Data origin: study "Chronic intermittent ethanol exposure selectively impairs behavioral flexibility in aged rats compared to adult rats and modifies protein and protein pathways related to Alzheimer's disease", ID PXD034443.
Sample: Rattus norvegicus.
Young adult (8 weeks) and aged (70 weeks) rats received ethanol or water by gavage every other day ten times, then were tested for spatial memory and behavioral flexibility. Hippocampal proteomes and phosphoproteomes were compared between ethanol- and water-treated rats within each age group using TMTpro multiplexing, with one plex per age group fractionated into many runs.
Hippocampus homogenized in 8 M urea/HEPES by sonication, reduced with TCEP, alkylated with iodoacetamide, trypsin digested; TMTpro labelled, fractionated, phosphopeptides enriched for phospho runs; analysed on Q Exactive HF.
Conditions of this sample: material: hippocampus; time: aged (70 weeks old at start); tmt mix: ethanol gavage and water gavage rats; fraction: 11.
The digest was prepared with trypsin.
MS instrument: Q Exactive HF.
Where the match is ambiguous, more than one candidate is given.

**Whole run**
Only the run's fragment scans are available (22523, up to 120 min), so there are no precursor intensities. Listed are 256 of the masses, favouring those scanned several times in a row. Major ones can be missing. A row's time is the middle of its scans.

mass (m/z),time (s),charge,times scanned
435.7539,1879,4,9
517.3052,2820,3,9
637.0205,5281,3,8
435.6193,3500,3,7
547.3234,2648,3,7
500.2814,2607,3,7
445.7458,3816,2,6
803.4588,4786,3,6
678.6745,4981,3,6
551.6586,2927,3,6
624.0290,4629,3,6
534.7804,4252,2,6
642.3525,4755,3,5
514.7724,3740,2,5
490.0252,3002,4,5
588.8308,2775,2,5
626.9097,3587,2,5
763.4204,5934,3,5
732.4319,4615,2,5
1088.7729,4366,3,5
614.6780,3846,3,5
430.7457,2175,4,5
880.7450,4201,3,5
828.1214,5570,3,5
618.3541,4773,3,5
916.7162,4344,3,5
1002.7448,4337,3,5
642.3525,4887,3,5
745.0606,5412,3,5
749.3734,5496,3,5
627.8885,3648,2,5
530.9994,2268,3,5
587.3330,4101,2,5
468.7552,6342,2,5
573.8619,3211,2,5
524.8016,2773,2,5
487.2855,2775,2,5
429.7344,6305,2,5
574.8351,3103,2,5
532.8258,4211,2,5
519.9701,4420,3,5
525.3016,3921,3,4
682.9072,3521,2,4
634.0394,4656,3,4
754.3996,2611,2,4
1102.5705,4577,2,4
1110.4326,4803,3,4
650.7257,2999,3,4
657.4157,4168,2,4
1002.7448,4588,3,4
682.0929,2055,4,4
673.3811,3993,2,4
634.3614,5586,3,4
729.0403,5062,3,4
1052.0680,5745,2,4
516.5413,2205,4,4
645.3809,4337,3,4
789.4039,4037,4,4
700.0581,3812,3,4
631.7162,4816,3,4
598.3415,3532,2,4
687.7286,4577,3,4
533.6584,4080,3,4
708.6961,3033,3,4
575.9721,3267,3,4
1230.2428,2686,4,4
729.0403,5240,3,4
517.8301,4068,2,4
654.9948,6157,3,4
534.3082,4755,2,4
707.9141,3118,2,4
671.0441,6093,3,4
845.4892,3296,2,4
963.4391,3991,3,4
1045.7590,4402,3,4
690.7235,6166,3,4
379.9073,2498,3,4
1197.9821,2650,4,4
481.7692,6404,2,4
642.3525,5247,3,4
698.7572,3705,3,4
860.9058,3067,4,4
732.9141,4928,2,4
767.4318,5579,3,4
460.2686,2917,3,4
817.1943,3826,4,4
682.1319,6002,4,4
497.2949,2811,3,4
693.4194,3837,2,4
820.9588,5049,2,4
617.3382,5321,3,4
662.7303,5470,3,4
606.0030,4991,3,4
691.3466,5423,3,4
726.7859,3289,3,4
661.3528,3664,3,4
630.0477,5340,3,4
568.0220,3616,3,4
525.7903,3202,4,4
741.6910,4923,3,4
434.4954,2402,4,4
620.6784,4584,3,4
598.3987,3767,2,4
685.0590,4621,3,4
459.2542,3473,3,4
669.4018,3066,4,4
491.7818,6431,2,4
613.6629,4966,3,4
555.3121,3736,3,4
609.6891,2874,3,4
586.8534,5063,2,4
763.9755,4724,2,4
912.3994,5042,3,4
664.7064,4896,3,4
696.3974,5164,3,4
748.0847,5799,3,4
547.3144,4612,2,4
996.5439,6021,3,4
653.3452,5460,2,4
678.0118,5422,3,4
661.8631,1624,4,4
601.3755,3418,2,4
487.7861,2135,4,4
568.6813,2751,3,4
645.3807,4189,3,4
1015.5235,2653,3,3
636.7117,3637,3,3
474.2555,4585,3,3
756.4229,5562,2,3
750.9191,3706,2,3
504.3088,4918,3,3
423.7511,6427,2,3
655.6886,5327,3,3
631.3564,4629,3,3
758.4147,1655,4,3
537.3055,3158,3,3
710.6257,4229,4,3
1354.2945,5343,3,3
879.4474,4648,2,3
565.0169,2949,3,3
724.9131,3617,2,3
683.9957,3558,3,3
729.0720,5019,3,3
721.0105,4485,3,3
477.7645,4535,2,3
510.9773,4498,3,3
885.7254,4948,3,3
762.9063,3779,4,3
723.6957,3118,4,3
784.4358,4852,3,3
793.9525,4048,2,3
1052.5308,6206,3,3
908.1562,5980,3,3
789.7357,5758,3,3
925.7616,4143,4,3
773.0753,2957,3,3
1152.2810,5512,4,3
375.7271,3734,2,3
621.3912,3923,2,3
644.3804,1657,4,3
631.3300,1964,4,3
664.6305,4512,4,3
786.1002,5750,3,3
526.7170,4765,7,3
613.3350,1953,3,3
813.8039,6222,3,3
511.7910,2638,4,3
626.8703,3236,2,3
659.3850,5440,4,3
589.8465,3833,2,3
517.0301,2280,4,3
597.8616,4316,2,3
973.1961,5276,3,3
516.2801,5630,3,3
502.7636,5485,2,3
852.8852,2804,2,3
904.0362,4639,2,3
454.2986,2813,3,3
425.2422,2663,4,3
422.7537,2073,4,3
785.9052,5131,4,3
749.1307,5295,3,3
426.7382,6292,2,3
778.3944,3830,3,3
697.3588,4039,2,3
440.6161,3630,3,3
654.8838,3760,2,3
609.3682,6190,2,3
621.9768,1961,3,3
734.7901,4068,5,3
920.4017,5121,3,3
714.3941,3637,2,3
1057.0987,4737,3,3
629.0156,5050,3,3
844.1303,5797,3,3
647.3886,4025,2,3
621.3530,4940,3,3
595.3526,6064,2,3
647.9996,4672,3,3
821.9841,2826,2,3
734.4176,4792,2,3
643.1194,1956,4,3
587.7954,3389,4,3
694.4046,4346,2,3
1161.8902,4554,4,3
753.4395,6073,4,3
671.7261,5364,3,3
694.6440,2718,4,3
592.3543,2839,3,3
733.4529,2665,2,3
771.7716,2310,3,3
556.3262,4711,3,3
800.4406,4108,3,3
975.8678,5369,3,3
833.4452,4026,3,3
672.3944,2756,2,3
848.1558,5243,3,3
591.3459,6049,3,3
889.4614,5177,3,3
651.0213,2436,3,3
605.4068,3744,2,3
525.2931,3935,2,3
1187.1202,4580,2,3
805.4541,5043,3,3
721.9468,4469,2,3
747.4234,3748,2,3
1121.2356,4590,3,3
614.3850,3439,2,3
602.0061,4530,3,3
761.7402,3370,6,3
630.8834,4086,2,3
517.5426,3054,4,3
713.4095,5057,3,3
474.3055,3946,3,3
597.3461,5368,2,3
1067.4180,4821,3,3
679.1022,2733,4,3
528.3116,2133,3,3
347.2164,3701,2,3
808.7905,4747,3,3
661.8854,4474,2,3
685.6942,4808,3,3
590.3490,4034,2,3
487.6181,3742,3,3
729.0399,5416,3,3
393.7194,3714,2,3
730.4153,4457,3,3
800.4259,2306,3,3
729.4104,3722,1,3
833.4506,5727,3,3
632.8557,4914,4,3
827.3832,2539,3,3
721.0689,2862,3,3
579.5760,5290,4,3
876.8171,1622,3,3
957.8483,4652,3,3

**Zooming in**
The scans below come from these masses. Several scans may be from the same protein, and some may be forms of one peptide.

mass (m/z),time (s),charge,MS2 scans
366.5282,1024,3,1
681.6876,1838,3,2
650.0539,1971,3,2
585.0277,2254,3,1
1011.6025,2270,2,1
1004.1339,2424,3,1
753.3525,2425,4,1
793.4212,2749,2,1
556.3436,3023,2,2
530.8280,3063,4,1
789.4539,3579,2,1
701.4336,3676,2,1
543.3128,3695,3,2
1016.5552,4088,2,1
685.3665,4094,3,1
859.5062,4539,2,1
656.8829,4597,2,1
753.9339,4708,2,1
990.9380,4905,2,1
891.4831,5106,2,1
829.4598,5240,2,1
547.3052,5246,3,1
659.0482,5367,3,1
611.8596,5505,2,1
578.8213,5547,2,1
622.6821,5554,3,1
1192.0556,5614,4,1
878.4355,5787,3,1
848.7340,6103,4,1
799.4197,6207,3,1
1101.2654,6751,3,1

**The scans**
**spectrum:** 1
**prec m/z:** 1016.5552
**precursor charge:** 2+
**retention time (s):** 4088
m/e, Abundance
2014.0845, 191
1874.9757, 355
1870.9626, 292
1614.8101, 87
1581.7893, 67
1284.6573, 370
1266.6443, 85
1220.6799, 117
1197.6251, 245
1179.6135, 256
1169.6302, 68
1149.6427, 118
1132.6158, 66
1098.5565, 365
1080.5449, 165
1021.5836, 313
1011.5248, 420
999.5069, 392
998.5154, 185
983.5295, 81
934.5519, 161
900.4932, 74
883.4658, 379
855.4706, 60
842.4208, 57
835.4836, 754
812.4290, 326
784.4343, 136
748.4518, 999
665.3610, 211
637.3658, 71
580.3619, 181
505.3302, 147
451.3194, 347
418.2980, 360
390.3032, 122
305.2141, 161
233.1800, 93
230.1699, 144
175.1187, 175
Assignment: (tmtpro)-LSC(cam)FAQSVSPAEK(tmtpro) - almost certain, 99%
Protein: Fascin (Fscn1, P85845)
Identified fragments:
m/z 748.4518: y4
m/z 835.4836: y5
m/z 1011.5248: b6
m/z 883.4658: b5
m/z 1284.6573: b9
m/z 1098.5565: b7
m/z 418.2980: b1
m/z 451.3194: y1
m/z 812.4290: b4
m/z 1021.5836: y7
m/z 1179.6135: b8-18
m/z 1197.6251: b8
m/z 665.3610: b3
m/z 580.3619: y2
m/z 1080.5449: b7-18
m/z 305.2141: intact tag
m/z 934.5519: y6
m/z 505.3302: b2
m/z 784.4343: a4
m/z 390.3032: a1
m/z 1149.6427: y8
m/z 1220.6799: y9
m/z 1614.8101: y12
m/z 1266.6443: b9-18
m/z 983.5295: a6
m/z 637.3658: a3
m/z 1169.6302: a8
m/z 1581.7893: b12
m/z 1132.6158: y8-17
m/z 855.4706: a5

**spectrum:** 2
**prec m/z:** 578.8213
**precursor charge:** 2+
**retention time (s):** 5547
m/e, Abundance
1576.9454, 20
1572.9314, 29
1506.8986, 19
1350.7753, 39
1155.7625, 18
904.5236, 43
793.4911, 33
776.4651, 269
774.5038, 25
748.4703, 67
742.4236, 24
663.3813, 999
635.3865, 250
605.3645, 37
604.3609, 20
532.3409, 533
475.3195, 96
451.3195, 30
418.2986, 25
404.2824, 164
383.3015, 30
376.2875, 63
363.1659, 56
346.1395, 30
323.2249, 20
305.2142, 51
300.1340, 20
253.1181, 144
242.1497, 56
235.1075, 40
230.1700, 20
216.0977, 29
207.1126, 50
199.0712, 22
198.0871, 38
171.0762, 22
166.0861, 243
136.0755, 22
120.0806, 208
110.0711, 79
Assignment: (tmtpro)-VAGMLQSF - almost certain, 99%
Protein: NADH-ubiquinone oxidoreductase 75 kDa subunit, mitochondrial (Ndufs1, Q66HF1)
Identified fragments:
m/z 663.3813: b4
m/z 532.3409: b3
m/z 776.4651: b5
m/z 635.3865: a4
m/z 166.0861: y1
m/z 120.0806: imm(F)
m/z 404.2824: b1
m/z 253.1181: y2
m/z 475.3195: b2
m/z 748.4703: a5
m/z 376.2875: a1
m/z 363.1659: y3-18
m/z 242.1497: int(LQ)
m/z 305.2142: intact tag
m/z 904.5236: b6
m/z 235.1075: y2-18
m/z 198.0871: int(QS-18)
m/z 216.0977: int(QS)

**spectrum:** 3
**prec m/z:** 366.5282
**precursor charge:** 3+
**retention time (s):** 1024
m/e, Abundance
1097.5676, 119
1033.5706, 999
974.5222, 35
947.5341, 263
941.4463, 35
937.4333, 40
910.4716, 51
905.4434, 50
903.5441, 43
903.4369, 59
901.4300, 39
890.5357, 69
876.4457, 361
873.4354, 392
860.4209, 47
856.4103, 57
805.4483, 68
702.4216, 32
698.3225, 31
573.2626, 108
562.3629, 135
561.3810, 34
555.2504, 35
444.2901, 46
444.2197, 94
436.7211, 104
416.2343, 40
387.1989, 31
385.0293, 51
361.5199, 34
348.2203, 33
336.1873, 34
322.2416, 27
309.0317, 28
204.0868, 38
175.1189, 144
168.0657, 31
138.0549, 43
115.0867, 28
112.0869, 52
Assignment: unidentified

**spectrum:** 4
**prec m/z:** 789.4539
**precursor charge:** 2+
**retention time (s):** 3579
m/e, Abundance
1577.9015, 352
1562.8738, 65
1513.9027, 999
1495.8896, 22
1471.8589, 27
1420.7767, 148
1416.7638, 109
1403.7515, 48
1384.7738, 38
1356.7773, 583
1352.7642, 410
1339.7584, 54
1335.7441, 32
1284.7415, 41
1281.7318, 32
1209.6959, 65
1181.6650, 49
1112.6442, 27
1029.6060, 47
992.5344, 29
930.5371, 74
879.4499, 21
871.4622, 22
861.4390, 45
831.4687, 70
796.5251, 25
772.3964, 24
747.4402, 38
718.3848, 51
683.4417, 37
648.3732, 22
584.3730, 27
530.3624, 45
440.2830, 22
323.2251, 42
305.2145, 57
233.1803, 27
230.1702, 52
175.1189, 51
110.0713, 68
Assignment: (tmtpro)-PM(ox)VVLGSSALQR - highly likely, 85%
Protein: NADH-ubiquinone oxidoreductase 75 kDa subunit, mitochondrial (Ndufs1, Q66HF1)
Identified fragments:
m/z 1577.9015: precursor
m/z 930.5371: y9
m/z 831.4687: y8
m/z 305.2145: intact tag
m/z 175.1189: y1
m/z 718.3848: y7
m/z 1029.6060: y10
m/z 747.4402: b4
m/z 683.4417: b4-64
m/z 584.3730: b3-64
m/z 1112.6442: y11-64
m/z 796.5251: b5-64
m/z 648.3732: b3

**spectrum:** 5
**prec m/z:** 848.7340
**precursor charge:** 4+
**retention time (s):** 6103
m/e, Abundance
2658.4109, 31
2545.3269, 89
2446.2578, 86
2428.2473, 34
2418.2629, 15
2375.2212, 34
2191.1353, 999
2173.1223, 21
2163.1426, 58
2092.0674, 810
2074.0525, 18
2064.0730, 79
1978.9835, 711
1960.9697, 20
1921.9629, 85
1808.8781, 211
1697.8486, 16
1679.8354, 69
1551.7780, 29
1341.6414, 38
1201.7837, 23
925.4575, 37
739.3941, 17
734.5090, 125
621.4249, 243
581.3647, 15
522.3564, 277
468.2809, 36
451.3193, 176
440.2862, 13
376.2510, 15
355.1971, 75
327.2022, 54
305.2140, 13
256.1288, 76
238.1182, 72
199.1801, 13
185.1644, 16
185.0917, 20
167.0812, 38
Assignment: (tmtpro)-AFSEADMERPLQELGLVPSAVLIVAK(tmtpro) - almost certain, 99%
Protein: UBX domain-containing protein 1 (Ubxn1, Q499N6)
Identified fragments:
m/z 2191.1353: b17
m/z 2092.0674: b16
m/z 1978.9835: b15
m/z 522.3564: y2
m/z 621.4249: y3
m/z 1808.8781: b13
m/z 451.3193: y1
m/z 734.5090: y4
m/z 2545.3269: b21
m/z 2446.2578: b20
m/z 1921.9629: b14
m/z 2064.0730: a16
m/z 256.1288: int(PSA)
m/z 355.1971: int(VPSA)
m/z 238.1182: int(PSA-18)
m/z 1679.8354: b12
m/z 2163.1426: a17
m/z 1341.6414: b9
m/z 167.0812: int(PS-18)
m/z 925.4575: b6
m/z 468.2809: int(PSAVL)
m/z 2375.2212: b19
m/z 2428.2473: b20-18
m/z 2658.4109: b22
m/z 1551.7780: b11
m/z 1201.7837: y9
m/z 2173.1223: b17-18
m/z 185.0917: int(PS)
m/z 1960.9697: b15-18
m/z 2074.0525: b16-18
m/z 739.3941: b4
m/z 2418.2629: a20
m/z 581.3647: int(PSAVLI)
m/z 376.2510: b1
m/z 305.2140: intact tag

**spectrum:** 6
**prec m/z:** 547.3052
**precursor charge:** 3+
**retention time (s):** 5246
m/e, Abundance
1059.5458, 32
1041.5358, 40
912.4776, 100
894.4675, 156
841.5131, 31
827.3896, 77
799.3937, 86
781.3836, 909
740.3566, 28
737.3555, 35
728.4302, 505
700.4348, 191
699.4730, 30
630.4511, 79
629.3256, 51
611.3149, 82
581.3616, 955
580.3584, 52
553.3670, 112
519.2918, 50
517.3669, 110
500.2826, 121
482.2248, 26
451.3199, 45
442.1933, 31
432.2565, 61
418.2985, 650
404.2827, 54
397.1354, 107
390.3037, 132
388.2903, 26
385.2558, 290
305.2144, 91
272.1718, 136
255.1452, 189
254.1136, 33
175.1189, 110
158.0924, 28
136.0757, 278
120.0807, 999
Assignment: (tmtpro)-LYFLST(-h2o)EDLPR - about even, 50%; (tmtpro)-LYFLS(-h2o)TEDLPR - less likely, 35%
Localization is not certain.
Protein: Isoform DPPX-S of A-type potassium channel modulatory protein DPP6 (Dpp6, P46101-2) (or a close relative)
Identified fragments, taking the likeliest candidate:
m/z 120.0807: imm(F)
m/z 581.3616: b2
m/z 781.3836: y7-18
m/z 418.2985: b1
m/z 728.4302: b3
m/z 385.2558: y3
m/z 136.0757: imm(Y)
m/z 700.4348: a3
m/z 255.1452: y2-17
m/z 894.4675: y8-18
m/z 272.1718: y2
m/z 390.3037: a1
m/z 500.2826: y4
m/z 553.3670: a2
m/z 175.1189: y1
m/z 912.4776: y8
m/z 305.2144: intact tag
m/z 799.3937: y7
m/z 611.3149: y5-18
m/z 629.3256: y5
m/z 1041.5358: y9-18
m/z 1059.5458: y9
m/z 841.5131: b4
m/z 158.0924: y1-17

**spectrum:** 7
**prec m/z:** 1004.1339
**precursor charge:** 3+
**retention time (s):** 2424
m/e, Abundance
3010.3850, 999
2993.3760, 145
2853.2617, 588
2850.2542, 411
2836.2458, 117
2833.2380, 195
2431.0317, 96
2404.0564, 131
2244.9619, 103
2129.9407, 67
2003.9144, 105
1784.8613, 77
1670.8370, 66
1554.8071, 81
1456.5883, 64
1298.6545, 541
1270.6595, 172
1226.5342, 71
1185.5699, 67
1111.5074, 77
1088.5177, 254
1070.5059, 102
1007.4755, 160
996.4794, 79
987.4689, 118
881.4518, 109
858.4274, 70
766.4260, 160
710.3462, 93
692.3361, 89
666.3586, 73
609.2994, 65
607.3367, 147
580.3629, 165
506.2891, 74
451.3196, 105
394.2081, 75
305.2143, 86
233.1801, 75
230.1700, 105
Assignment: (tmtpro)-SNTPMGDK(tmtpro)DDDDDDDADEK(tmtpro) - almost certain, 99%
Protein: E3 ubiquitin-protein ligase UBR4 (Ubr4, Q2TL32)
Identified fragments:
m/z 3010.3850: precursor
m/z 580.3629: y2
m/z 766.4260: y4
m/z 1007.4755: b7
m/z 607.3367: b3
m/z 2404.0564: y16
m/z 881.4518: y5
m/z 2003.9144: y12
m/z 451.3196: y1
m/z 2244.9619: b15
m/z 2431.0317: b17
m/z 305.2143: intact tag
m/z 1554.8071: b9
m/z 996.4794: y6
m/z 1784.8613: b11
m/z 1111.5074: y7
m/z 506.2891: b2
m/z 1226.5342: y8
m/z 2129.9407: b14
m/z 1456.5883: y10

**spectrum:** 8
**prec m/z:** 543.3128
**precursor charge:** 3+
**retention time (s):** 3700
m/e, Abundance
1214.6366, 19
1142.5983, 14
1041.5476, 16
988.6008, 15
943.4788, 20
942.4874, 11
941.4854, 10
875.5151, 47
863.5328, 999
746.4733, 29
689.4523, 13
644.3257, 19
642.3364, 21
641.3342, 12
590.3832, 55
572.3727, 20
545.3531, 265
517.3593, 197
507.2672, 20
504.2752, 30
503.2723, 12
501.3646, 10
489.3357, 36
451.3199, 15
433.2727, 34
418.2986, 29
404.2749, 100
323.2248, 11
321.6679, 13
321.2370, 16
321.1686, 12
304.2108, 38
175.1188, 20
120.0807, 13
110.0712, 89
Assignment: (tmtpro)-LATVGELHAAWR - almost certain, 99%
Protein: Versican core protein (Fragments) (Vcan, Q9ERB4)
Identified fragments:
m/z 110.0712: imm(H)
m/z 590.3832: b3
m/z 875.5151: b6
m/z 489.3357: b2
m/z 746.4733: b5
m/z 418.2986: b1
m/z 175.1188: y1
m/z 572.3727: b3-18
m/z 988.6008: b7
m/z 689.4523: b4
m/z 503.2723: y4

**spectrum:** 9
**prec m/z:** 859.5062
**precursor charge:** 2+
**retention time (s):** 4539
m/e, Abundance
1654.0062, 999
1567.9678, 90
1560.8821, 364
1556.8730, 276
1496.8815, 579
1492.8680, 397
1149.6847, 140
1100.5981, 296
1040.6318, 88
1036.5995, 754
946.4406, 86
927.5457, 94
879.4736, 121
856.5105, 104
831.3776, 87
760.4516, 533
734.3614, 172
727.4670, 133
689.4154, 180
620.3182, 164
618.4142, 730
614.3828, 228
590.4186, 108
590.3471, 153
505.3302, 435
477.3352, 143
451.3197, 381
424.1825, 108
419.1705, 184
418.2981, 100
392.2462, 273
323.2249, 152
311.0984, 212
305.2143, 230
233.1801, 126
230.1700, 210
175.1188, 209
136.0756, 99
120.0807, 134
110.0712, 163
Assignment: (tmtpro)-SILPM(ox)ELYK(tmtpro) - highly likely, 95%
Protein: Ras/Rap GTPase-activating protein SynGAP (Syngap1, Q9QUH6)
Identified fragments:
m/z 1036.5995: y6-64
m/z 618.4142: b3
m/z 505.3302: b2
m/z 451.3197: y1
m/z 1100.5981: y6
m/z 392.2462: b1
m/z 305.2143: intact tag
m/z 614.3828: y2
m/z 477.3352: a2
m/z 1149.6847: y7-64
m/z 727.4670: y3
m/z 590.4186: a3
m/z 856.5105: y4
m/z 136.0756: imm(Y)
m/z 927.5457: b6-64
m/z 1040.6318: b7-64

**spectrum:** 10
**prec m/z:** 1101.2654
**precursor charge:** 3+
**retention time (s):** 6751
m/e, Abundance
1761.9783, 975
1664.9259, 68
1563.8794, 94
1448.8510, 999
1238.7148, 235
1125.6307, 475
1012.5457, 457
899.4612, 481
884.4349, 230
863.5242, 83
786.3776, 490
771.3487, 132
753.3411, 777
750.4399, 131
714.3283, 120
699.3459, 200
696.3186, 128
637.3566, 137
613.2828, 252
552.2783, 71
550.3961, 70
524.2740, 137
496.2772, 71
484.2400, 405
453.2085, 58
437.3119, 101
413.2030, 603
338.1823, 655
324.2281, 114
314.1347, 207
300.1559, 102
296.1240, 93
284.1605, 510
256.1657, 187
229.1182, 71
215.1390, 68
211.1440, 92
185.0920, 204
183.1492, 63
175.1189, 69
Assignment: (ac)-AAVEAETGLLTLESLPTDPLLLILSFVDYR - almost certain, 99%
Protein: F-box only protein 3 (Fbxo3, D4ABP9)
Identified fragments:
m/z 1448.8510: y12
m/z 1761.9783: y15
m/z 753.3411: b8-18
m/z 338.1823: y2
m/z 413.2030: b4
m/z 284.1605: b3
m/z 786.3776: y6
m/z 899.4612: y7
m/z 1125.6307: y9
m/z 1012.5457: y8
m/z 484.2400: b5
m/z 613.2828: b6
m/z 1238.7148: y10
m/z 884.4349: b9
m/z 314.1347: int(PTD)
m/z 185.0920: b2
m/z 699.3459: y5
m/z 256.1657: a3
m/z 637.3566: int(PTDPLL)
m/z 524.2740: int(PTDPL)
m/z 771.3487: b8
m/z 696.3186: b7-18
m/z 714.3283: b7
m/z 324.2281: int(PLL)
m/z 300.1559: int(AVE)
m/z 437.3119: int(PLLL)
m/z 1563.8794: y13
m/z 296.1240: int(PTD-18)
m/z 211.1440: int(LP)
m/z 552.2783: y4
m/z 229.1182: int(VE)
m/z 550.3961: int(PLLLI)
m/z 175.1189: y1
m/z 215.1390: int(LT)
m/z 1664.9259: y14
m/z 183.1492: int(LP-28)
m/z 453.2085: y3

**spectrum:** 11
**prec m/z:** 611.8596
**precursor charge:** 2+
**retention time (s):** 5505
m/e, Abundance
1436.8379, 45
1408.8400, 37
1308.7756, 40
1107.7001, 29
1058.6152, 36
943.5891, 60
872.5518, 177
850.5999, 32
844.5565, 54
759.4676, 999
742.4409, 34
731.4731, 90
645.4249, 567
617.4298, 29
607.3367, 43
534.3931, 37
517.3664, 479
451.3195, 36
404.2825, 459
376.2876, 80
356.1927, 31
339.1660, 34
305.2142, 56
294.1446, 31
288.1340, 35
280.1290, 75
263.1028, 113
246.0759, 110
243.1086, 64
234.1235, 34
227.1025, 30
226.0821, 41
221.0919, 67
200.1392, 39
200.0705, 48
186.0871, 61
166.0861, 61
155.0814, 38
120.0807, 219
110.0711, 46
Assignment: (tmtpro)-VIQNLANF - almost certain, 99%
Protein: Ras/Rap GTPase-activating protein SynGAP (Syngap1, Q9QUH6)
Identified fragments:
m/z 759.4676: b4
m/z 645.4249: b3
m/z 517.3664: b2
m/z 404.2825: b1
m/z 120.0807: imm(F)
m/z 872.5518: b5
m/z 263.1028: y2-17
m/z 731.4731: a4
m/z 376.2876: a1
m/z 280.1290: y2
m/z 243.1086: int(QN)
m/z 186.0871: int(AN)
m/z 166.0861: y1
m/z 943.5891: b6
m/z 305.2142: intact tag
m/z 844.5565: a5
m/z 742.4409: b4-17
m/z 356.1927: int(IQN)
m/z 617.4298: a3

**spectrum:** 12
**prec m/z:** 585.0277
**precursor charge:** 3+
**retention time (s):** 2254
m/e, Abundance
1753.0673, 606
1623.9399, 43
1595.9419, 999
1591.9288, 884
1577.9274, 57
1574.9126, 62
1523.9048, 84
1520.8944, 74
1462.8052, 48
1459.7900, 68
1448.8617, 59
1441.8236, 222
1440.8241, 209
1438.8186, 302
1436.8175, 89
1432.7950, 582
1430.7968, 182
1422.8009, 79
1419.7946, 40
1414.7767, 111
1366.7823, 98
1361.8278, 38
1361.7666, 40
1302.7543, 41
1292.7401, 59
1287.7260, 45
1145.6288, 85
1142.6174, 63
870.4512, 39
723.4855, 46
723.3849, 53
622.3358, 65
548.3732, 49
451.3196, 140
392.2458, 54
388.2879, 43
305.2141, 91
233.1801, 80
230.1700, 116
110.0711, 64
Assignment: (tmtpro)-STETFK(tmtpro)K(tmtpro) - highly likely, 90%
Protein: Cilia- and flagella-associated protein 418 (Cfap418, Q6AY71)
Identified fragments:
m/z 1753.0673: precursor
m/z 451.3196: y1
m/z 305.2141: intact tag
m/z 622.3358: b3
m/z 392.2458: b1
m/z 723.3849: b4
m/z 1302.7543: b6
m/z 870.4512: b5
m/z 1361.8278: y6

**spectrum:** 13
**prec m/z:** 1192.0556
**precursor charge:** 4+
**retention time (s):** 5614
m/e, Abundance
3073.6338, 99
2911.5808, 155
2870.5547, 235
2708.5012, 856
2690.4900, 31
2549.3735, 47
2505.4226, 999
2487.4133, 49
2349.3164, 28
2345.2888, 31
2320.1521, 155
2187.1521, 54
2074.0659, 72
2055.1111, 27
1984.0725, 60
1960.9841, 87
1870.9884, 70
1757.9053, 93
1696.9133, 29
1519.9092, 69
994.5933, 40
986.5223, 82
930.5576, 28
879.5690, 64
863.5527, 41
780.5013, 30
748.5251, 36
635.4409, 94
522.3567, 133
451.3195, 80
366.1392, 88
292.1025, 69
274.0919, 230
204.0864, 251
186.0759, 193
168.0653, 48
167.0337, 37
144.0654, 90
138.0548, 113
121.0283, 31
Assignment: (tmtpro)-ESVTQHPLTTLMDIIAK(tmtpro) + O-linked sugar of composition HexNAc3Hex3NeuAc4 (+2259.778 Da) (site open) - highly likely, 90%
Protein: Versican core protein (Fragments) (Vcan, Q9ERB4)
Identified fragments:
m/z 2505.4226: Y0
m/z 2708.5012: Y1
m/z 204.0864: ox HexNAc
m/z 274.0919: ox NeuAc-H2O
m/z 186.0759: ox HexNAc-H2O
m/z 522.3567: y2
m/z 138.0548: ox HexNAc fragment
m/z 635.4409: y3
m/z 1757.9053: b13
m/z 144.0654: ox HexNAc fragment
m/z 366.1392: ox HexHexNAc
m/z 986.5223: b6
m/z 451.3195: y1
m/z 1870.9884: b14
m/z 292.1025: ox NeuAc
m/z 1519.9092: y11
m/z 1984.0725: b15
m/z 168.0653: ox HexNAc-2H2O
m/z 863.5527: y5
m/z 994.5933: y6
m/z 748.5251: y4
m/z 2055.1111: b16

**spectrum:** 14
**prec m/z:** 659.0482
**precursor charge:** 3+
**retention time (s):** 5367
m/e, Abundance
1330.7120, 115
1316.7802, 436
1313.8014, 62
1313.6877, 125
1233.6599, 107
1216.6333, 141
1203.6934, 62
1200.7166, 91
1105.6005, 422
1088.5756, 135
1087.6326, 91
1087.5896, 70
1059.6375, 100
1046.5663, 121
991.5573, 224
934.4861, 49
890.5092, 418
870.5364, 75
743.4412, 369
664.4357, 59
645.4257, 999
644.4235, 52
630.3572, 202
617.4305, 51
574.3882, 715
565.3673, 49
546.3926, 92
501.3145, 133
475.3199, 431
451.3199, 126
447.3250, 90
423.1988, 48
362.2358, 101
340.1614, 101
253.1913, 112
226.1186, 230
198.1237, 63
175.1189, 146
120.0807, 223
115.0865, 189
Assignment: (tmtpro)-GLVAPQNTFLENIVR - almost certain, 99%
Protein: Voltage-gated delayed rectifier potassium channel KCNH1 (Kcnh1, Q63472) (or a close relative)
Identified fragments:
m/z 645.4257: b4
m/z 574.3882: b3
m/z 475.3199: b2
m/z 1105.6005: y9
m/z 890.5092: y7
m/z 743.4412: y6
m/z 226.1186: int(PQ)
m/z 991.5573: y8
m/z 120.0807: imm(F)
m/z 630.3572: y5
m/z 175.1189: y1
m/z 1216.6333: y10-17
m/z 1088.5756: y9-17
m/z 501.3145: y4
m/z 1313.6877: y11-17
m/z 1330.7120: y11
m/z 1233.6599: y10
m/z 340.1614: int(PQN)
m/z 362.2358: b1
m/z 546.3926: a3
m/z 447.3250: a2
m/z 870.5364: b6
m/z 1087.5896: y9-18
m/z 198.1237: int(PQ-28)
m/z 617.4305: a4

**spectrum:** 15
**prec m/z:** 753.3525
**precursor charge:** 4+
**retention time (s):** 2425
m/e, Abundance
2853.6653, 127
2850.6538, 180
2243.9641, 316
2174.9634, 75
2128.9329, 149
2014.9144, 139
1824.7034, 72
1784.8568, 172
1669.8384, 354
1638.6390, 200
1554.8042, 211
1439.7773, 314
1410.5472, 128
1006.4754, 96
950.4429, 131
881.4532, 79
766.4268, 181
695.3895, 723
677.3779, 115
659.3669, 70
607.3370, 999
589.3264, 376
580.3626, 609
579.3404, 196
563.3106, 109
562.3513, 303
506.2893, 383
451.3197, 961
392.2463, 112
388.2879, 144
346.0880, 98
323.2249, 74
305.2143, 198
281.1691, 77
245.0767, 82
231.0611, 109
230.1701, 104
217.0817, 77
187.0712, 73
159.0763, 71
Same neutral mass as scan 7, at another charge and at about the same time. Recurring here: scan 7's b2, b3, b9, b11, y1, y2, y4 and y5.
Assignment: (tmtpro)-SNTPMGDK(tmtpro)DDDDDDDADEK(tmtpro) - almost certain, 99%
Protein: E3 ubiquitin-protein ligase UBR4 (Ubr4, Q2TL32)
Identified fragments:
m/z 607.3370: b3
m/z 451.3197: y1
m/z 695.3895: y3
m/z 580.3626: y2
m/z 506.2893: b2
m/z 589.3264: b3-18
m/z 1669.8384: b10
m/z 1439.7773: b8
m/z 562.3513: y2-18
m/z 1554.8042: b9
m/z 305.2143: intact tag
m/z 579.3404: a3
m/z 766.4268: y4
m/z 1784.8568: b11
m/z 2014.9144: b13
m/z 950.4429: b12^2+
m/z 677.3779: y3-18
m/z 392.2463: b1
m/z 231.0611: int(DD)
m/z 346.0880: int(DDD)
m/z 245.0767: int(DE)
m/z 881.4532: y5
m/z 217.0817: int(DE-28)
m/z 187.0712: int(DA)
m/z 159.0763: int(DA-28)

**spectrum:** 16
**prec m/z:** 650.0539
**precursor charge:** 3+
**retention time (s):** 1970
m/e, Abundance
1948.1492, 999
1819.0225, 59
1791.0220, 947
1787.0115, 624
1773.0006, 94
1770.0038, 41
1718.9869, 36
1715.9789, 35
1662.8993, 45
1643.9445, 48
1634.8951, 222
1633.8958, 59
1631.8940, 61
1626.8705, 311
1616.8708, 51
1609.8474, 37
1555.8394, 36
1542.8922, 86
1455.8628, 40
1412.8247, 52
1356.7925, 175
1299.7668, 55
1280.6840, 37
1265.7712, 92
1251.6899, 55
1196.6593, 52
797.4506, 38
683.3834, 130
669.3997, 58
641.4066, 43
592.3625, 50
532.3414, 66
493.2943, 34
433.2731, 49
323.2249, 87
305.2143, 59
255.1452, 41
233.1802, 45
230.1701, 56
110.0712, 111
Assignment: (tmtpro)-TSVGPSK(tmtpro)PVSQPR - highly likely, 90%
Protein: Spindlin-1 (Spin1, Q4V8J7)
Identified fragments:
m/z 1948.1492: precursor
m/z 1356.7925: y10
m/z 683.3834: y6
m/z 1265.7712: b7
m/z 1542.8922: y12
m/z 305.2143: intact tag
m/z 1299.7668: y9
m/z 592.3625: b3
m/z 255.1452: y2-17
m/z 1455.8628: y11
m/z 493.2943: b2

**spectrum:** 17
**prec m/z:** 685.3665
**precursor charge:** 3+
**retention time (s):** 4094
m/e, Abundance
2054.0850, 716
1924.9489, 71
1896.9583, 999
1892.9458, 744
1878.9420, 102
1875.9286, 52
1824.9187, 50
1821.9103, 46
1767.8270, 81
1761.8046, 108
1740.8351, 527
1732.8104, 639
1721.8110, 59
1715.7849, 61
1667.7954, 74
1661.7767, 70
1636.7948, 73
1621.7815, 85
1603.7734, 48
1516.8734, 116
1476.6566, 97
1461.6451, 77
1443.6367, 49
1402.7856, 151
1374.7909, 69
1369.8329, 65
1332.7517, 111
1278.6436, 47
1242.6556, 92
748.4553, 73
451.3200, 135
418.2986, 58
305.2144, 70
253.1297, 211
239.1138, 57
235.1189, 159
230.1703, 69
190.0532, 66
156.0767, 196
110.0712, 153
Assignment: unknown

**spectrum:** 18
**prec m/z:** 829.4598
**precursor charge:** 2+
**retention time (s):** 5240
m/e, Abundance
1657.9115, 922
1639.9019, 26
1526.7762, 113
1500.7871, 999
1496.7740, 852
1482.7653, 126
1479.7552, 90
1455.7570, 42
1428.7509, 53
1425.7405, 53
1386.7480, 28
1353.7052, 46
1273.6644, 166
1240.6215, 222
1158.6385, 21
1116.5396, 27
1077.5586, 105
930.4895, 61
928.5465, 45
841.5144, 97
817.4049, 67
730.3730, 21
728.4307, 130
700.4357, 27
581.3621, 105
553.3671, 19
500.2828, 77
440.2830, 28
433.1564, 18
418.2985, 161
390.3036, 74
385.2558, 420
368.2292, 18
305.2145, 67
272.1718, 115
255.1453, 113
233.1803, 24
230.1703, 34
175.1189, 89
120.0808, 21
Assignment: (tmtpro)-LYFLSTEDLPR - almost certain, 99%
Protein: Isoform DPPX-S of A-type potassium channel modulatory protein DPP6 (Dpp6, P46101-2) (or a close relative)
Identified fragments:
m/z 1657.9115: precursor
m/z 385.2558: y3
m/z 1240.6215: y10
m/z 1273.6644: b8
m/z 418.2985: b1
m/z 728.4307: b3
m/z 272.1718: y2
m/z 255.1453: y2-17
m/z 581.3621: b2
m/z 1077.5586: y9
m/z 841.5144: b4
m/z 175.1189: y1
m/z 500.2828: y4
m/z 390.3036: a1
m/z 305.2145: intact tag
m/z 817.4049: y7
m/z 930.4895: y8
m/z 928.5465: b5
m/z 1386.7480: b9
m/z 700.4357: a3
m/z 730.3730: y6
m/z 120.0808: imm(F)
m/z 1158.6385: b7
m/z 553.3671: a2
m/z 433.1564: int(STED)
m/z 368.2292: y3-17

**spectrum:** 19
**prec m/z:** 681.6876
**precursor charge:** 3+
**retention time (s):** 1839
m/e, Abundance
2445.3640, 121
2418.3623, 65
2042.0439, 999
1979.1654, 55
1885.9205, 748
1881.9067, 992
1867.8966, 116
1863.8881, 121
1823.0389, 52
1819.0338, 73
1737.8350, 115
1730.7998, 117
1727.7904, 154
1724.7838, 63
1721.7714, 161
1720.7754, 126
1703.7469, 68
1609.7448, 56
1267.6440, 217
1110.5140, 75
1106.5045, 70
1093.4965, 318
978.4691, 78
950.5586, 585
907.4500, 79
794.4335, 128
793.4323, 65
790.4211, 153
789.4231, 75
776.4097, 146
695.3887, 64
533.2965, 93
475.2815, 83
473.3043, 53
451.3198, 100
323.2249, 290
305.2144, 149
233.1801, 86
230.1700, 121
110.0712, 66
Assignment: (tmtpro)-PASTDSDDVRDEK(tmtpro) - almost certain, 99%
Protein: Glucose-6-phosphate 1-dehydrogenase (G6pdx, P05370)
Identified fragments:
m/z 950.5586: y5
m/z 1093.4965: b8
m/z 1267.6440: y8
m/z 305.2144: intact tag
m/z 776.4097: b5
m/z 451.3198: y1
m/z 533.2965: y6^2+
m/z 978.4691: b7
m/z 695.3887: y3
m/z 473.3043: b2

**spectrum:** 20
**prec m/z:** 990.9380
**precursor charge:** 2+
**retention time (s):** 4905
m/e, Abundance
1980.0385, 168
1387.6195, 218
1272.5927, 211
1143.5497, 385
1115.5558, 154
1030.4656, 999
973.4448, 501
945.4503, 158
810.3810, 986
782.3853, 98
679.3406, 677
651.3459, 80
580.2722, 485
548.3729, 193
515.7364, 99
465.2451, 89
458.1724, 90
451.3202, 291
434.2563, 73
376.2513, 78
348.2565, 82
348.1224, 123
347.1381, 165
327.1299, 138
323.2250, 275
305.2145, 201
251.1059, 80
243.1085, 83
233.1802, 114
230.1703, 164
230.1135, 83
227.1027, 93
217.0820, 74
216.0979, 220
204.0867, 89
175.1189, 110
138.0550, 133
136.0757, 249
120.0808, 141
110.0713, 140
Assignment: (tmtpro)-C(cam)DVMYGIEDTQNTM - almost certain, 99%
Protein: Versican core protein (Fragments) (Vcan, Q9ERB4)
Identified fragments:
m/z 1030.4656: b6
m/z 810.3810: b4
m/z 679.3406: b3
m/z 973.4448: b5
m/z 580.2722: b2
m/z 1143.5497: b7
m/z 136.0757: imm(Y)
m/z 216.0979: int(NT)
m/z 1387.6195: b9
m/z 1272.5927: b8
m/z 305.2145: intact tag
m/z 347.1381: y3-18
m/z 945.4503: a5
m/z 1115.5558: a7
m/z 348.1224: y3-17
m/z 782.3853: a4
m/z 465.2451: b1
m/z 230.1135: int(TQ)
m/z 243.1085: int(QN)
m/z 651.3459: a3
m/z 251.1059: y2
m/z 217.0820: int(DT)

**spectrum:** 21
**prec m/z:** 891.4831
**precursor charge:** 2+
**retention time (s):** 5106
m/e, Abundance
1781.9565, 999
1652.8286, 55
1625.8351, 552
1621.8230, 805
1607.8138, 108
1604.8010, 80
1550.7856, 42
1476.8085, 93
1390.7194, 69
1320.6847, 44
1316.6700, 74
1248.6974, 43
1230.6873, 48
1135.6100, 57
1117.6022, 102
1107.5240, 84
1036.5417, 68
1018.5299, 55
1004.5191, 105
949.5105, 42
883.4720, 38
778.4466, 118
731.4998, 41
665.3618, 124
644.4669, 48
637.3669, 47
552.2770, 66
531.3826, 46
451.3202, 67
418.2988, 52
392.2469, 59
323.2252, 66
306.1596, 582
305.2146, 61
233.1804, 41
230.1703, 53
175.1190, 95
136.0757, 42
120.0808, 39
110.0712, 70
Assignment: (tmtpro)-SC(cam)LINGSVLLDMR - almost certain, 99%
Protein: Electroneutral sodium bicarbonate exchanger 1 (Slc4a8, Q6RVG2)
Identified fragments:
m/z 1781.9565: precursor
m/z 306.1596: y2
m/z 665.3618: b3
m/z 778.4466: b4
m/z 1004.5191: y9
m/z 1117.6022: y10
m/z 175.1190: y1
m/z 1476.8085: b11
m/z 1390.7194: y12
m/z 1036.5417: b7
m/z 552.2770: b2
m/z 305.2146: intact tag
m/z 392.2469: b1
m/z 1135.6100: b8
m/z 1018.5299: b7-18
m/z 1230.6873: y11
m/z 637.3669: a3
m/z 1248.6974: b9
m/z 949.5105: b6

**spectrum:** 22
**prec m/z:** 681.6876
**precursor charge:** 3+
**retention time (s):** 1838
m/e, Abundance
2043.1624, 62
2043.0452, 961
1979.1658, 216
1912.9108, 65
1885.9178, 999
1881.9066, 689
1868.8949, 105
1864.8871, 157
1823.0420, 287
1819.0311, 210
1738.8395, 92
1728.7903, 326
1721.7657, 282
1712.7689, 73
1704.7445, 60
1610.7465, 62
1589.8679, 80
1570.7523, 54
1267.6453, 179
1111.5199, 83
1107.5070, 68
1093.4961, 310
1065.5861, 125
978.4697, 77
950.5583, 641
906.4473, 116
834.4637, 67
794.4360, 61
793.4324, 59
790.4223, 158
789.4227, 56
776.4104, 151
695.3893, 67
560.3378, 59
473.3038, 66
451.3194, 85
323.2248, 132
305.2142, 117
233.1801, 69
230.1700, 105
The same precursor as scan 19 and at about the same time. Shared peaks include that scan's b2, b5, b7, b8, y1, y3, y5 and y8.
Assignment: (tmtpro)-PASTDSDDVRDEK(tmtpro) - almost certain, 99%
Protein: Glucose-6-phosphate 1-dehydrogenase (G6pdx, P05370)
Identified fragments:
m/z 2043.0452: precursor
m/z 950.5583: y5
m/z 1093.4961: b8
m/z 1267.6453: y8
m/z 776.4104: b5
m/z 1065.5861: y6
m/z 305.2142: intact tag
m/z 451.3194: y1
m/z 978.4697: b7
m/z 695.3893: y3
m/z 834.4637: y4-17
m/z 473.3038: b2
m/z 560.3378: b3
m/z 1570.7523: y11

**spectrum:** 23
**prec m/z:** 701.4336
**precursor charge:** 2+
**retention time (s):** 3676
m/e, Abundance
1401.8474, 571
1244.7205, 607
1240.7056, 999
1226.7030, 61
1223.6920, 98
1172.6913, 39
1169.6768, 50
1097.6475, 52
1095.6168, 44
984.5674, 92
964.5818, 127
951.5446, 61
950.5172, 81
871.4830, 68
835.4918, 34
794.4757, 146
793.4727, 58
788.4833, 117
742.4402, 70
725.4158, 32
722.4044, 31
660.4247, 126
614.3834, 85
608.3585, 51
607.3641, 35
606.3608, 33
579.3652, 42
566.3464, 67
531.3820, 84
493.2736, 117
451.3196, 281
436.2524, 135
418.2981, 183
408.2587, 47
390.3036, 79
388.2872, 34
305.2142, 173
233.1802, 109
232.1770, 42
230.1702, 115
Assignment: (tmtpro)-LIEGSFK(tmtpro) - less likely, 35%
Protein: Versican core protein (Fragments) (Vcan, Q9ERB4), if the peptide is right
Identified fragments:
m/z 451.3196: y1
m/z 418.2981: b1
m/z 305.2142: intact tag
m/z 660.4247: b3
m/z 984.5674: y6
m/z 531.3820: b2
m/z 390.3036: a1
m/z 742.4402: y4
m/z 871.4830: y5
m/z 951.5446: b6
m/z 725.4158: y4-17

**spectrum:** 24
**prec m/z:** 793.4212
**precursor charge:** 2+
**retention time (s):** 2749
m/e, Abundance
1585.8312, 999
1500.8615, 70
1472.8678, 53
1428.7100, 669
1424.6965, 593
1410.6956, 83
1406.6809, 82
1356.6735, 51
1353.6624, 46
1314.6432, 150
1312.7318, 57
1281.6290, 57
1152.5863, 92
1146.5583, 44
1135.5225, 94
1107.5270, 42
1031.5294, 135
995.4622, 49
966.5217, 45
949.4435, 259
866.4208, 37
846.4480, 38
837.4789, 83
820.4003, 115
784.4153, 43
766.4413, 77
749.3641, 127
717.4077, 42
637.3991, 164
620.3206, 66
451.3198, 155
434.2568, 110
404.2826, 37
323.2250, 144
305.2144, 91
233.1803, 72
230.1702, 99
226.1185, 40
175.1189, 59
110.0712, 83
Assignment: (tmtpro)-EGEEAEWK(tmtpro) - almost certain, 99%
Protein: Electroneutral sodium bicarbonate exchanger 1 (Slc4a8, Q6RVG2)
Identified fragments:
m/z 1585.8312: precursor
m/z 949.4435: b6
m/z 637.3991: y2
m/z 451.3198: y1
m/z 749.3641: b4
m/z 820.4003: b5
m/z 434.2568: b1
m/z 1135.5225: b7
m/z 1152.5863: y7
m/z 305.2144: intact tag
m/z 837.4789: y4
m/z 766.4413: y3
m/z 620.3206: b3
m/z 966.5217: y5
m/z 784.4153: precursor-18^2+
m/z 1107.5270: a7

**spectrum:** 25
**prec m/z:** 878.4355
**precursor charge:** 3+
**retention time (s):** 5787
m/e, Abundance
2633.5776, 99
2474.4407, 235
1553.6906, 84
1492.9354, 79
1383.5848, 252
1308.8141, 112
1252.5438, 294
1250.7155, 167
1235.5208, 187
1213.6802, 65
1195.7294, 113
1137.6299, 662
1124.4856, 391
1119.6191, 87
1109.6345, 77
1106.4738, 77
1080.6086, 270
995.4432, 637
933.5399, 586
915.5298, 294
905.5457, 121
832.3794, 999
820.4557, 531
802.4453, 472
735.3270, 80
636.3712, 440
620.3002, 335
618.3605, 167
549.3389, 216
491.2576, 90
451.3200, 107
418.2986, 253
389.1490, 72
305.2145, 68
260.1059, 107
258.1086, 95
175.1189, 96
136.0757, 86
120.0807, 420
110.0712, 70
Assignment: (tmtpro)-IMSPSLFGLMQEYPDEQTSR - almost certain, 99%
Protein: Ras/Rap GTPase-activating protein SynGAP (Syngap1, Q9QUH6)
Identified fragments:
m/z 832.3794: y7
m/z 1137.6299: b8
m/z 995.4432: y8
m/z 933.5399: b6
m/z 820.4557: b5
m/z 802.4453: b5-18
m/z 636.3712: b3
m/z 120.0807: imm(F)
m/z 1124.4856: y9
m/z 620.3002: y5
m/z 915.5298: b6-18
m/z 1252.5438: y10
m/z 1080.6086: b7
m/z 418.2986: b1
m/z 1383.5848: y11
m/z 549.3389: b2
m/z 1235.5208: y10-17
m/z 618.3605: b3-18
m/z 1250.7155: b9
m/z 905.5457: a6
m/z 260.1059: int(MQ)
m/z 175.1189: y1
m/z 258.1086: int(QE)
m/z 491.2576: y4
m/z 1119.6191: b8-18
m/z 136.0757: imm(Y)
m/z 1553.6906: y13
m/z 735.3270: y6
m/z 1109.6345: a8
m/z 1106.4738: y9-18
m/z 389.1490: int(MQE)
m/z 305.2145: intact tag

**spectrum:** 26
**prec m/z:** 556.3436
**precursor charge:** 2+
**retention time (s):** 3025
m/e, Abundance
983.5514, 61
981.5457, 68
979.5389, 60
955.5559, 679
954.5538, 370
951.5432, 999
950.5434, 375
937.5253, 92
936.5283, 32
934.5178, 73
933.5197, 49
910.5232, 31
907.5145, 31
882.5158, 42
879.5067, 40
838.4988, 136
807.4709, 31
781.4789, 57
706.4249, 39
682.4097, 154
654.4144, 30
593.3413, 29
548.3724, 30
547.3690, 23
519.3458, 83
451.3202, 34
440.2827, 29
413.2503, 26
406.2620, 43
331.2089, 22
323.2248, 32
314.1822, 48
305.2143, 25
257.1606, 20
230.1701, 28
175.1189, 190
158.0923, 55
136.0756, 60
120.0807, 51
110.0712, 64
Assignment: (tmtpro)-TLYVGVR - almost certain, 99%
Protein: Electroneutral sodium bicarbonate exchanger 1 (Slc4a8, Q6RVG2)
Identified fragments:
m/z 175.1189: y1
m/z 682.4097: b3
m/z 838.4988: b5
m/z 519.3458: b2
m/z 136.0756: imm(Y)
m/z 781.4789: b4
m/z 158.0923: y1-17
m/z 314.1822: y3-17
m/z 406.2620: b1
m/z 706.4249: y6
m/z 654.4144: a3
m/z 593.3413: y5
m/z 413.2503: y4-17
m/z 305.2143: intact tag
m/z 331.2089: y3
m/z 257.1606: y2-17

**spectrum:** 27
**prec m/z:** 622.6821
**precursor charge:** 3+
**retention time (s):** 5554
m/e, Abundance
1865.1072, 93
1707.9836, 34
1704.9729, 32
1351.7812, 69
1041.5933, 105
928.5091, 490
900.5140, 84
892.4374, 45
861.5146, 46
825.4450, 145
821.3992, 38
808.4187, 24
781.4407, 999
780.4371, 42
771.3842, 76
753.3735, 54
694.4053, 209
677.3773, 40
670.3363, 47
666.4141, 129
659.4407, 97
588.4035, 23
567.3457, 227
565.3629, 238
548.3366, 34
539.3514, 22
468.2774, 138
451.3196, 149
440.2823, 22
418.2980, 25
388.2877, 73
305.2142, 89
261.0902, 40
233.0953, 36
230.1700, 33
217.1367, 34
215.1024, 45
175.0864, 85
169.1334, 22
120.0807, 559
Assignment: (tmtpro)-YVVDFLMENK(tmtpro) - almost certain, 99%
Protein: Translation initiation factor eIF2B subunit gamma (Eif2b3, P70541)
Identified fragments:
m/z 781.4407: b4
m/z 120.0807: imm(F)
m/z 928.5091: b5
m/z 565.3629: y2
m/z 567.3457: b2
m/z 694.4053: y3
m/z 451.3196: y1
m/z 825.4450: y4
m/z 468.2774: b1
m/z 666.4141: b3
m/z 1041.5933: b6
m/z 305.2142: intact tag
m/z 900.5140: a5
m/z 215.1024: int(VD)
m/z 677.3773: y3-17
m/z 261.0902: int(ME)
m/z 233.0953: int(ME-28)
m/z 548.3366: y2-17
m/z 808.4187: y4-17
m/z 440.2823: a1
m/z 539.3514: a2

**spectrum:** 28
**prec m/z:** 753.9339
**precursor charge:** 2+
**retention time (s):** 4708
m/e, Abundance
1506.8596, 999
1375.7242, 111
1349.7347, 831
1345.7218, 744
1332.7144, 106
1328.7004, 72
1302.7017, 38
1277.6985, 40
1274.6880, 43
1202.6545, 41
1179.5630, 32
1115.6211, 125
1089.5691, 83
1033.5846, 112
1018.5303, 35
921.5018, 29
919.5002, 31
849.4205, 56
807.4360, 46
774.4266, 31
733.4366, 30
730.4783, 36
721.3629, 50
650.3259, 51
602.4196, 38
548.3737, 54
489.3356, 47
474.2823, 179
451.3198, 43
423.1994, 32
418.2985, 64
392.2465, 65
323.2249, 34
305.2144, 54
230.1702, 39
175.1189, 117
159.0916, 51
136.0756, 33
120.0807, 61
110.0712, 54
Assignment: (tmtpro)-LALQTSDWIR - almost certain, 99%
Protein: Nicotinamide-nucleotide adenylyltransferase (Nmnat3, F7F588)
Identified fragments:
m/z 1506.8596: precursor
m/z 474.2823: y3
m/z 175.1189: y1
m/z 1033.5846: b7
m/z 1089.5691: y9
m/z 418.2985: b1
m/z 305.2144: intact tag
m/z 159.0916: imm(W)
m/z 489.3356: b2
m/z 602.4196: b3
m/z 730.4783: b4
m/z 1018.5303: y8

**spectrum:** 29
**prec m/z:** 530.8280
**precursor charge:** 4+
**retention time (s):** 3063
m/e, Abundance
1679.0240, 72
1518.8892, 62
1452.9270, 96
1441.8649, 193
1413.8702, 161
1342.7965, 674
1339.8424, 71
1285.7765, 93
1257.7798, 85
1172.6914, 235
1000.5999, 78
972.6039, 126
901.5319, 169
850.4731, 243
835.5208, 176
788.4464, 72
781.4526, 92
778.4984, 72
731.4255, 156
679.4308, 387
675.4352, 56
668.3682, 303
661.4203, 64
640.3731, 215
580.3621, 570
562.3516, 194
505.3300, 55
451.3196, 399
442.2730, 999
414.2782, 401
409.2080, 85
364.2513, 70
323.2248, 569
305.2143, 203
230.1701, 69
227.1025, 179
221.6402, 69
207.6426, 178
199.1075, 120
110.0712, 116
Assignment: (tmtpro)-YLSQK(tmtpro)NVVEK(tmtpro) - almost certain, 99%
Protein: E3 ubiquitin-protein ligase UBR4 (Ubr4, Q2TL32)
Identified fragments:
m/z 1342.7965: b6
m/z 580.3621: y2
m/z 451.3196: y1
m/z 679.4308: y3
m/z 305.2143: intact tag
m/z 562.3516: y2-18
m/z 1441.8649: b7
m/z 1413.8702: a7
m/z 778.4984: y4
m/z 661.4203: y3-18

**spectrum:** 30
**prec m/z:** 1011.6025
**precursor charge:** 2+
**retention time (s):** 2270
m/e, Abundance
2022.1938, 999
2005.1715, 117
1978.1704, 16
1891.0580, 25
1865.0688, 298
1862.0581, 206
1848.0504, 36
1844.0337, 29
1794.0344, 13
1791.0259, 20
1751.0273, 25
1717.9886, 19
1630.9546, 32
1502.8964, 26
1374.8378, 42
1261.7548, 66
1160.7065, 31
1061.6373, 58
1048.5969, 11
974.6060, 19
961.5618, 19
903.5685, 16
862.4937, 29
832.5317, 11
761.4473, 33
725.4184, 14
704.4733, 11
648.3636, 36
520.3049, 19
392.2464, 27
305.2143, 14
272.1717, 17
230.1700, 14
Assignment: (tmtpro)-SQQLTVSAAQK(tmtpro)PR - almost certain, 99%
Protein: Ras/Rap GTPase-activating protein SynGAP (Syngap1, Q9QUH6)
Identified fragments:
m/z 2022.1938: precursor
m/z 1261.7548: y9
m/z 1061.6373: y7
m/z 1374.8378: y10
m/z 648.3636: b3
m/z 761.4473: b4
m/z 1630.9546: y12
m/z 1160.7065: y8
m/z 862.4937: b5
m/z 392.2464: b1
m/z 1502.8964: y11
m/z 1751.0273: b11
m/z 961.5618: b6
m/z 974.6060: y6
m/z 520.3049: b2
m/z 272.1717: y2
m/z 903.5685: y5
m/z 305.2143: intact tag
m/z 704.4733: y3
m/z 832.5317: y4
m/z 1048.5969: b7

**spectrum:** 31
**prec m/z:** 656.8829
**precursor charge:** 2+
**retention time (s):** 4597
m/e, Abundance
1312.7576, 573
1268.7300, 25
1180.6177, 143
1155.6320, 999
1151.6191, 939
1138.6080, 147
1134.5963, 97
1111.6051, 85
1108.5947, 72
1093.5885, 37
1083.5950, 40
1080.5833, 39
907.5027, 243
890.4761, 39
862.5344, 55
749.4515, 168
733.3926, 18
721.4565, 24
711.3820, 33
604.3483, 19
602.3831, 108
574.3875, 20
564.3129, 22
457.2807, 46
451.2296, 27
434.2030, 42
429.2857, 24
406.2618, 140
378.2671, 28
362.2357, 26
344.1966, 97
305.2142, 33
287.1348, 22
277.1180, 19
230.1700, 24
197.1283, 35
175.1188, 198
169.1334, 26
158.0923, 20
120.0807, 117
Assignment: (tmtpro)-TPVFIFER - almost certain, 99%
Protein: E3 ubiquitin-protein ligase UBR4 (Ubr4, Q2TL32)
Identified fragments:
m/z 1312.7576: precursor
m/z 907.5027: y7
m/z 175.1188: y1
m/z 749.4515: b4
m/z 406.2618: b1
m/z 120.0807: imm(F)
m/z 602.3831: b3
m/z 344.1966: int(PVF)
m/z 862.5344: b5
m/z 457.2807: int(PVFI)
m/z 434.2030: y3-17
m/z 890.4761: y7-17
m/z 711.3820: y5
m/z 305.2142: intact tag
m/z 378.2671: a1
m/z 451.2296: y3
m/z 721.4565: a4
m/z 287.1348: y2-17
m/z 564.3129: y4
m/z 158.0923: y1-17
m/z 574.3875: a3
m/z 604.3483: int(PVFIF)
m/z 733.3926: int(PVFIFE)

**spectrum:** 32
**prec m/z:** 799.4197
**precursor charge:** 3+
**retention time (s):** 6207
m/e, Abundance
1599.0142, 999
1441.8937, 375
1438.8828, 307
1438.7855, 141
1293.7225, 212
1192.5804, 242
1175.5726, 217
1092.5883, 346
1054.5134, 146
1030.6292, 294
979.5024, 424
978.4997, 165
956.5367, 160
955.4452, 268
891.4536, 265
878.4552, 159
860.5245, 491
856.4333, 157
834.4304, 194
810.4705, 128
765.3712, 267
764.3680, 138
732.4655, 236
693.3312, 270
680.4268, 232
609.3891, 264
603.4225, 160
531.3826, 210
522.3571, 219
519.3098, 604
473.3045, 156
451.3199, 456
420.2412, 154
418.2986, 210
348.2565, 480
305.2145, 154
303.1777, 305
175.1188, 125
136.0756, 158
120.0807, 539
Assignment: (tmtpro)-DVPW(diox)GVDSLITLAFQDQR - highly likely, 90%
Protein: Fascin (Fscn1, P85845)
Identified fragments:
m/z 519.3098: b2
m/z 120.0807: imm(F)
m/z 303.1777: y2
m/z 693.3312: y5
m/z 891.4536: b5
m/z 1192.5804: b8
m/z 834.4304: b4
m/z 978.4997: y8
m/z 305.2145: intact tag
m/z 420.2412: b1
m/z 764.3680: y6
m/z 175.1188: y1

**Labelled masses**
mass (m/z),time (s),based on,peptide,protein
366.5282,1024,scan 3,unassigned,-
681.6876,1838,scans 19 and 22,(tmtpro)-PASTDSDDVRDEK(tmtpro),G6pdx
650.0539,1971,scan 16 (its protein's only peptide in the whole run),(tmtpro)-TSVGPSK(tmtpro)PVSQPR,Spin1 (rests on one peptide)
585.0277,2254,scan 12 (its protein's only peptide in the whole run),(tmtpro)-STETFK(tmtpro)K(tmtpro),Cfap418 (rests on one peptide)
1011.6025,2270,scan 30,(tmtpro)-SQQLTVSAAQK(tmtpro)PR,Syngap1
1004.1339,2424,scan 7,(tmtpro)-SNTPMGDK(tmtpro)DDDDDDDADEK(tmtpro),Ubr4
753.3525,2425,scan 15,(tmtpro)-SNTPMGDK(tmtpro)DDDDDDDADEK(tmtpro),Ubr4
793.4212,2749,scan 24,(tmtpro)-EGEEAEWK(tmtpro),Slc4a8
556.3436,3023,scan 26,(tmtpro)-TLYVGVR,Slc4a8
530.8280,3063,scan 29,(tmtpro)-YLSQK(tmtpro)NVVEK(tmtpro),Ubr4
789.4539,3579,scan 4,(tmtpro)-PM(ox)VVLGSSALQR,Ndufs1
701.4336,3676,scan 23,(tmtpro)-LIEGSFK(tmtpro) (only a guess),"Vcan, if the peptide is right"
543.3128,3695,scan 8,(tmtpro)-LATVGELHAAWR,Vcan
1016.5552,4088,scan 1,(tmtpro)-LSC(cam)FAQSVSPAEK(tmtpro),Fscn1
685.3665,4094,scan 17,unassigned,-
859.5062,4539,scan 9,(tmtpro)-SILPM(ox)ELYK(tmtpro),Syngap1
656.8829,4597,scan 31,(tmtpro)-TPVFIFER,Ubr4
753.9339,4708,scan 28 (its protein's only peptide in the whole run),(tmtpro)-LALQTSDWIR,Nmnat3 (rests on one peptide)
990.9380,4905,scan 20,(tmtpro)-C(cam)DVMYGIEDTQNTM,Vcan
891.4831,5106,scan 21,(tmtpro)-SC(cam)LINGSVLLDMR,Slc4a8
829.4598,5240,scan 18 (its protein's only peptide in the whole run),(tmtpro)-LYFLSTEDLPR,Dpp6 (or a close relative) (rests on one peptide)
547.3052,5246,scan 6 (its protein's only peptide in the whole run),(tmtpro)-LYFLST(-h2o)EDLPR (site uncertain),Dpp6 (or a close relative) (rests on one peptide)
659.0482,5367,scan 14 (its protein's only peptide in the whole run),(tmtpro)-GLVAPQNTFLENIVR,Kcnh1 (or a close relative) (rests on one peptide)
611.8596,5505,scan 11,(tmtpro)-VIQNLANF,Syngap1
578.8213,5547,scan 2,(tmtpro)-VAGMLQSF,Ndufs1
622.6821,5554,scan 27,(tmtpro)-YVVDFLMENK(tmtpro),Eif2b3
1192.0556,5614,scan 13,(tmtpro)-ESVTQHPLTTLMDIIAK(tmtpro) + O-linked sugar of composition HexNAc3Hex3NeuAc4 (+2259.778 Da) (site open),Vcan
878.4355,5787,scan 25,(tmtpro)-IMSPSLFGLMQEYPDEQTSR,Syngap1
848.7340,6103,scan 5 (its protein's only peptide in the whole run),(tmtpro)-AFSEADMERPLQELGLVPSAVLIVAK(tmtpro),Ubxn1 (rests on one peptide)
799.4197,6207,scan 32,(tmtpro)-DVPW(diox)GVDSLITLAFQDQR,Fscn1
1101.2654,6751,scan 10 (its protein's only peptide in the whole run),(ac)-AAVEAETGLLTLESLPTDPLLLILSFVDYR,Fbxo3 (rests on one peptide)

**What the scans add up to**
- Scans 1 and 32: 2 peptides of Fascin (Fscn1, P85845). These scans cover residues 119-131 and 168-185 of its 493 residues.
- Scans 2 and 4: 2 peptides of NADH-ubiquinone oxidoreductase 75 kDa subunit, mitochondrial (Ndufs1, Q66HF1). These scans cover residues 326-333 and 472-483 of its 727 residues.
- Scans 7, 15, 29 and 31: 3 peptides of E3 ubiquitin-protein ligase UBR4 (Ubr4, Q2TL32). These scans cover residues 1571-1580, 2722-2740 and 4338-4345 of its 5194 residues.
- Scans 8, 13 and 20: 3 peptides of Versican core protein (Fragments) (Vcan, Q9ERB4). These scans cover residues 130-143, 277-288 and 613-629 of its 2738 residues. Scan 23 may belong here too.
- Scans 9, 11, 25 and 30: 4 peptides of Ras/Rap GTPase-activating protein SynGAP (Syngap1, Q9QUH6). These scans cover residues 410-418, 602-621, 629-636 and 1073-1085 of its 1308 residues.
- Scans 21, 24 and 26: 3 peptides of Electroneutral sodium bicarbonate exchanger 1 (Slc4a8, Q6RVG2). These scans cover residues 46-52, 127-134 and 171-183 of its 1092 residues.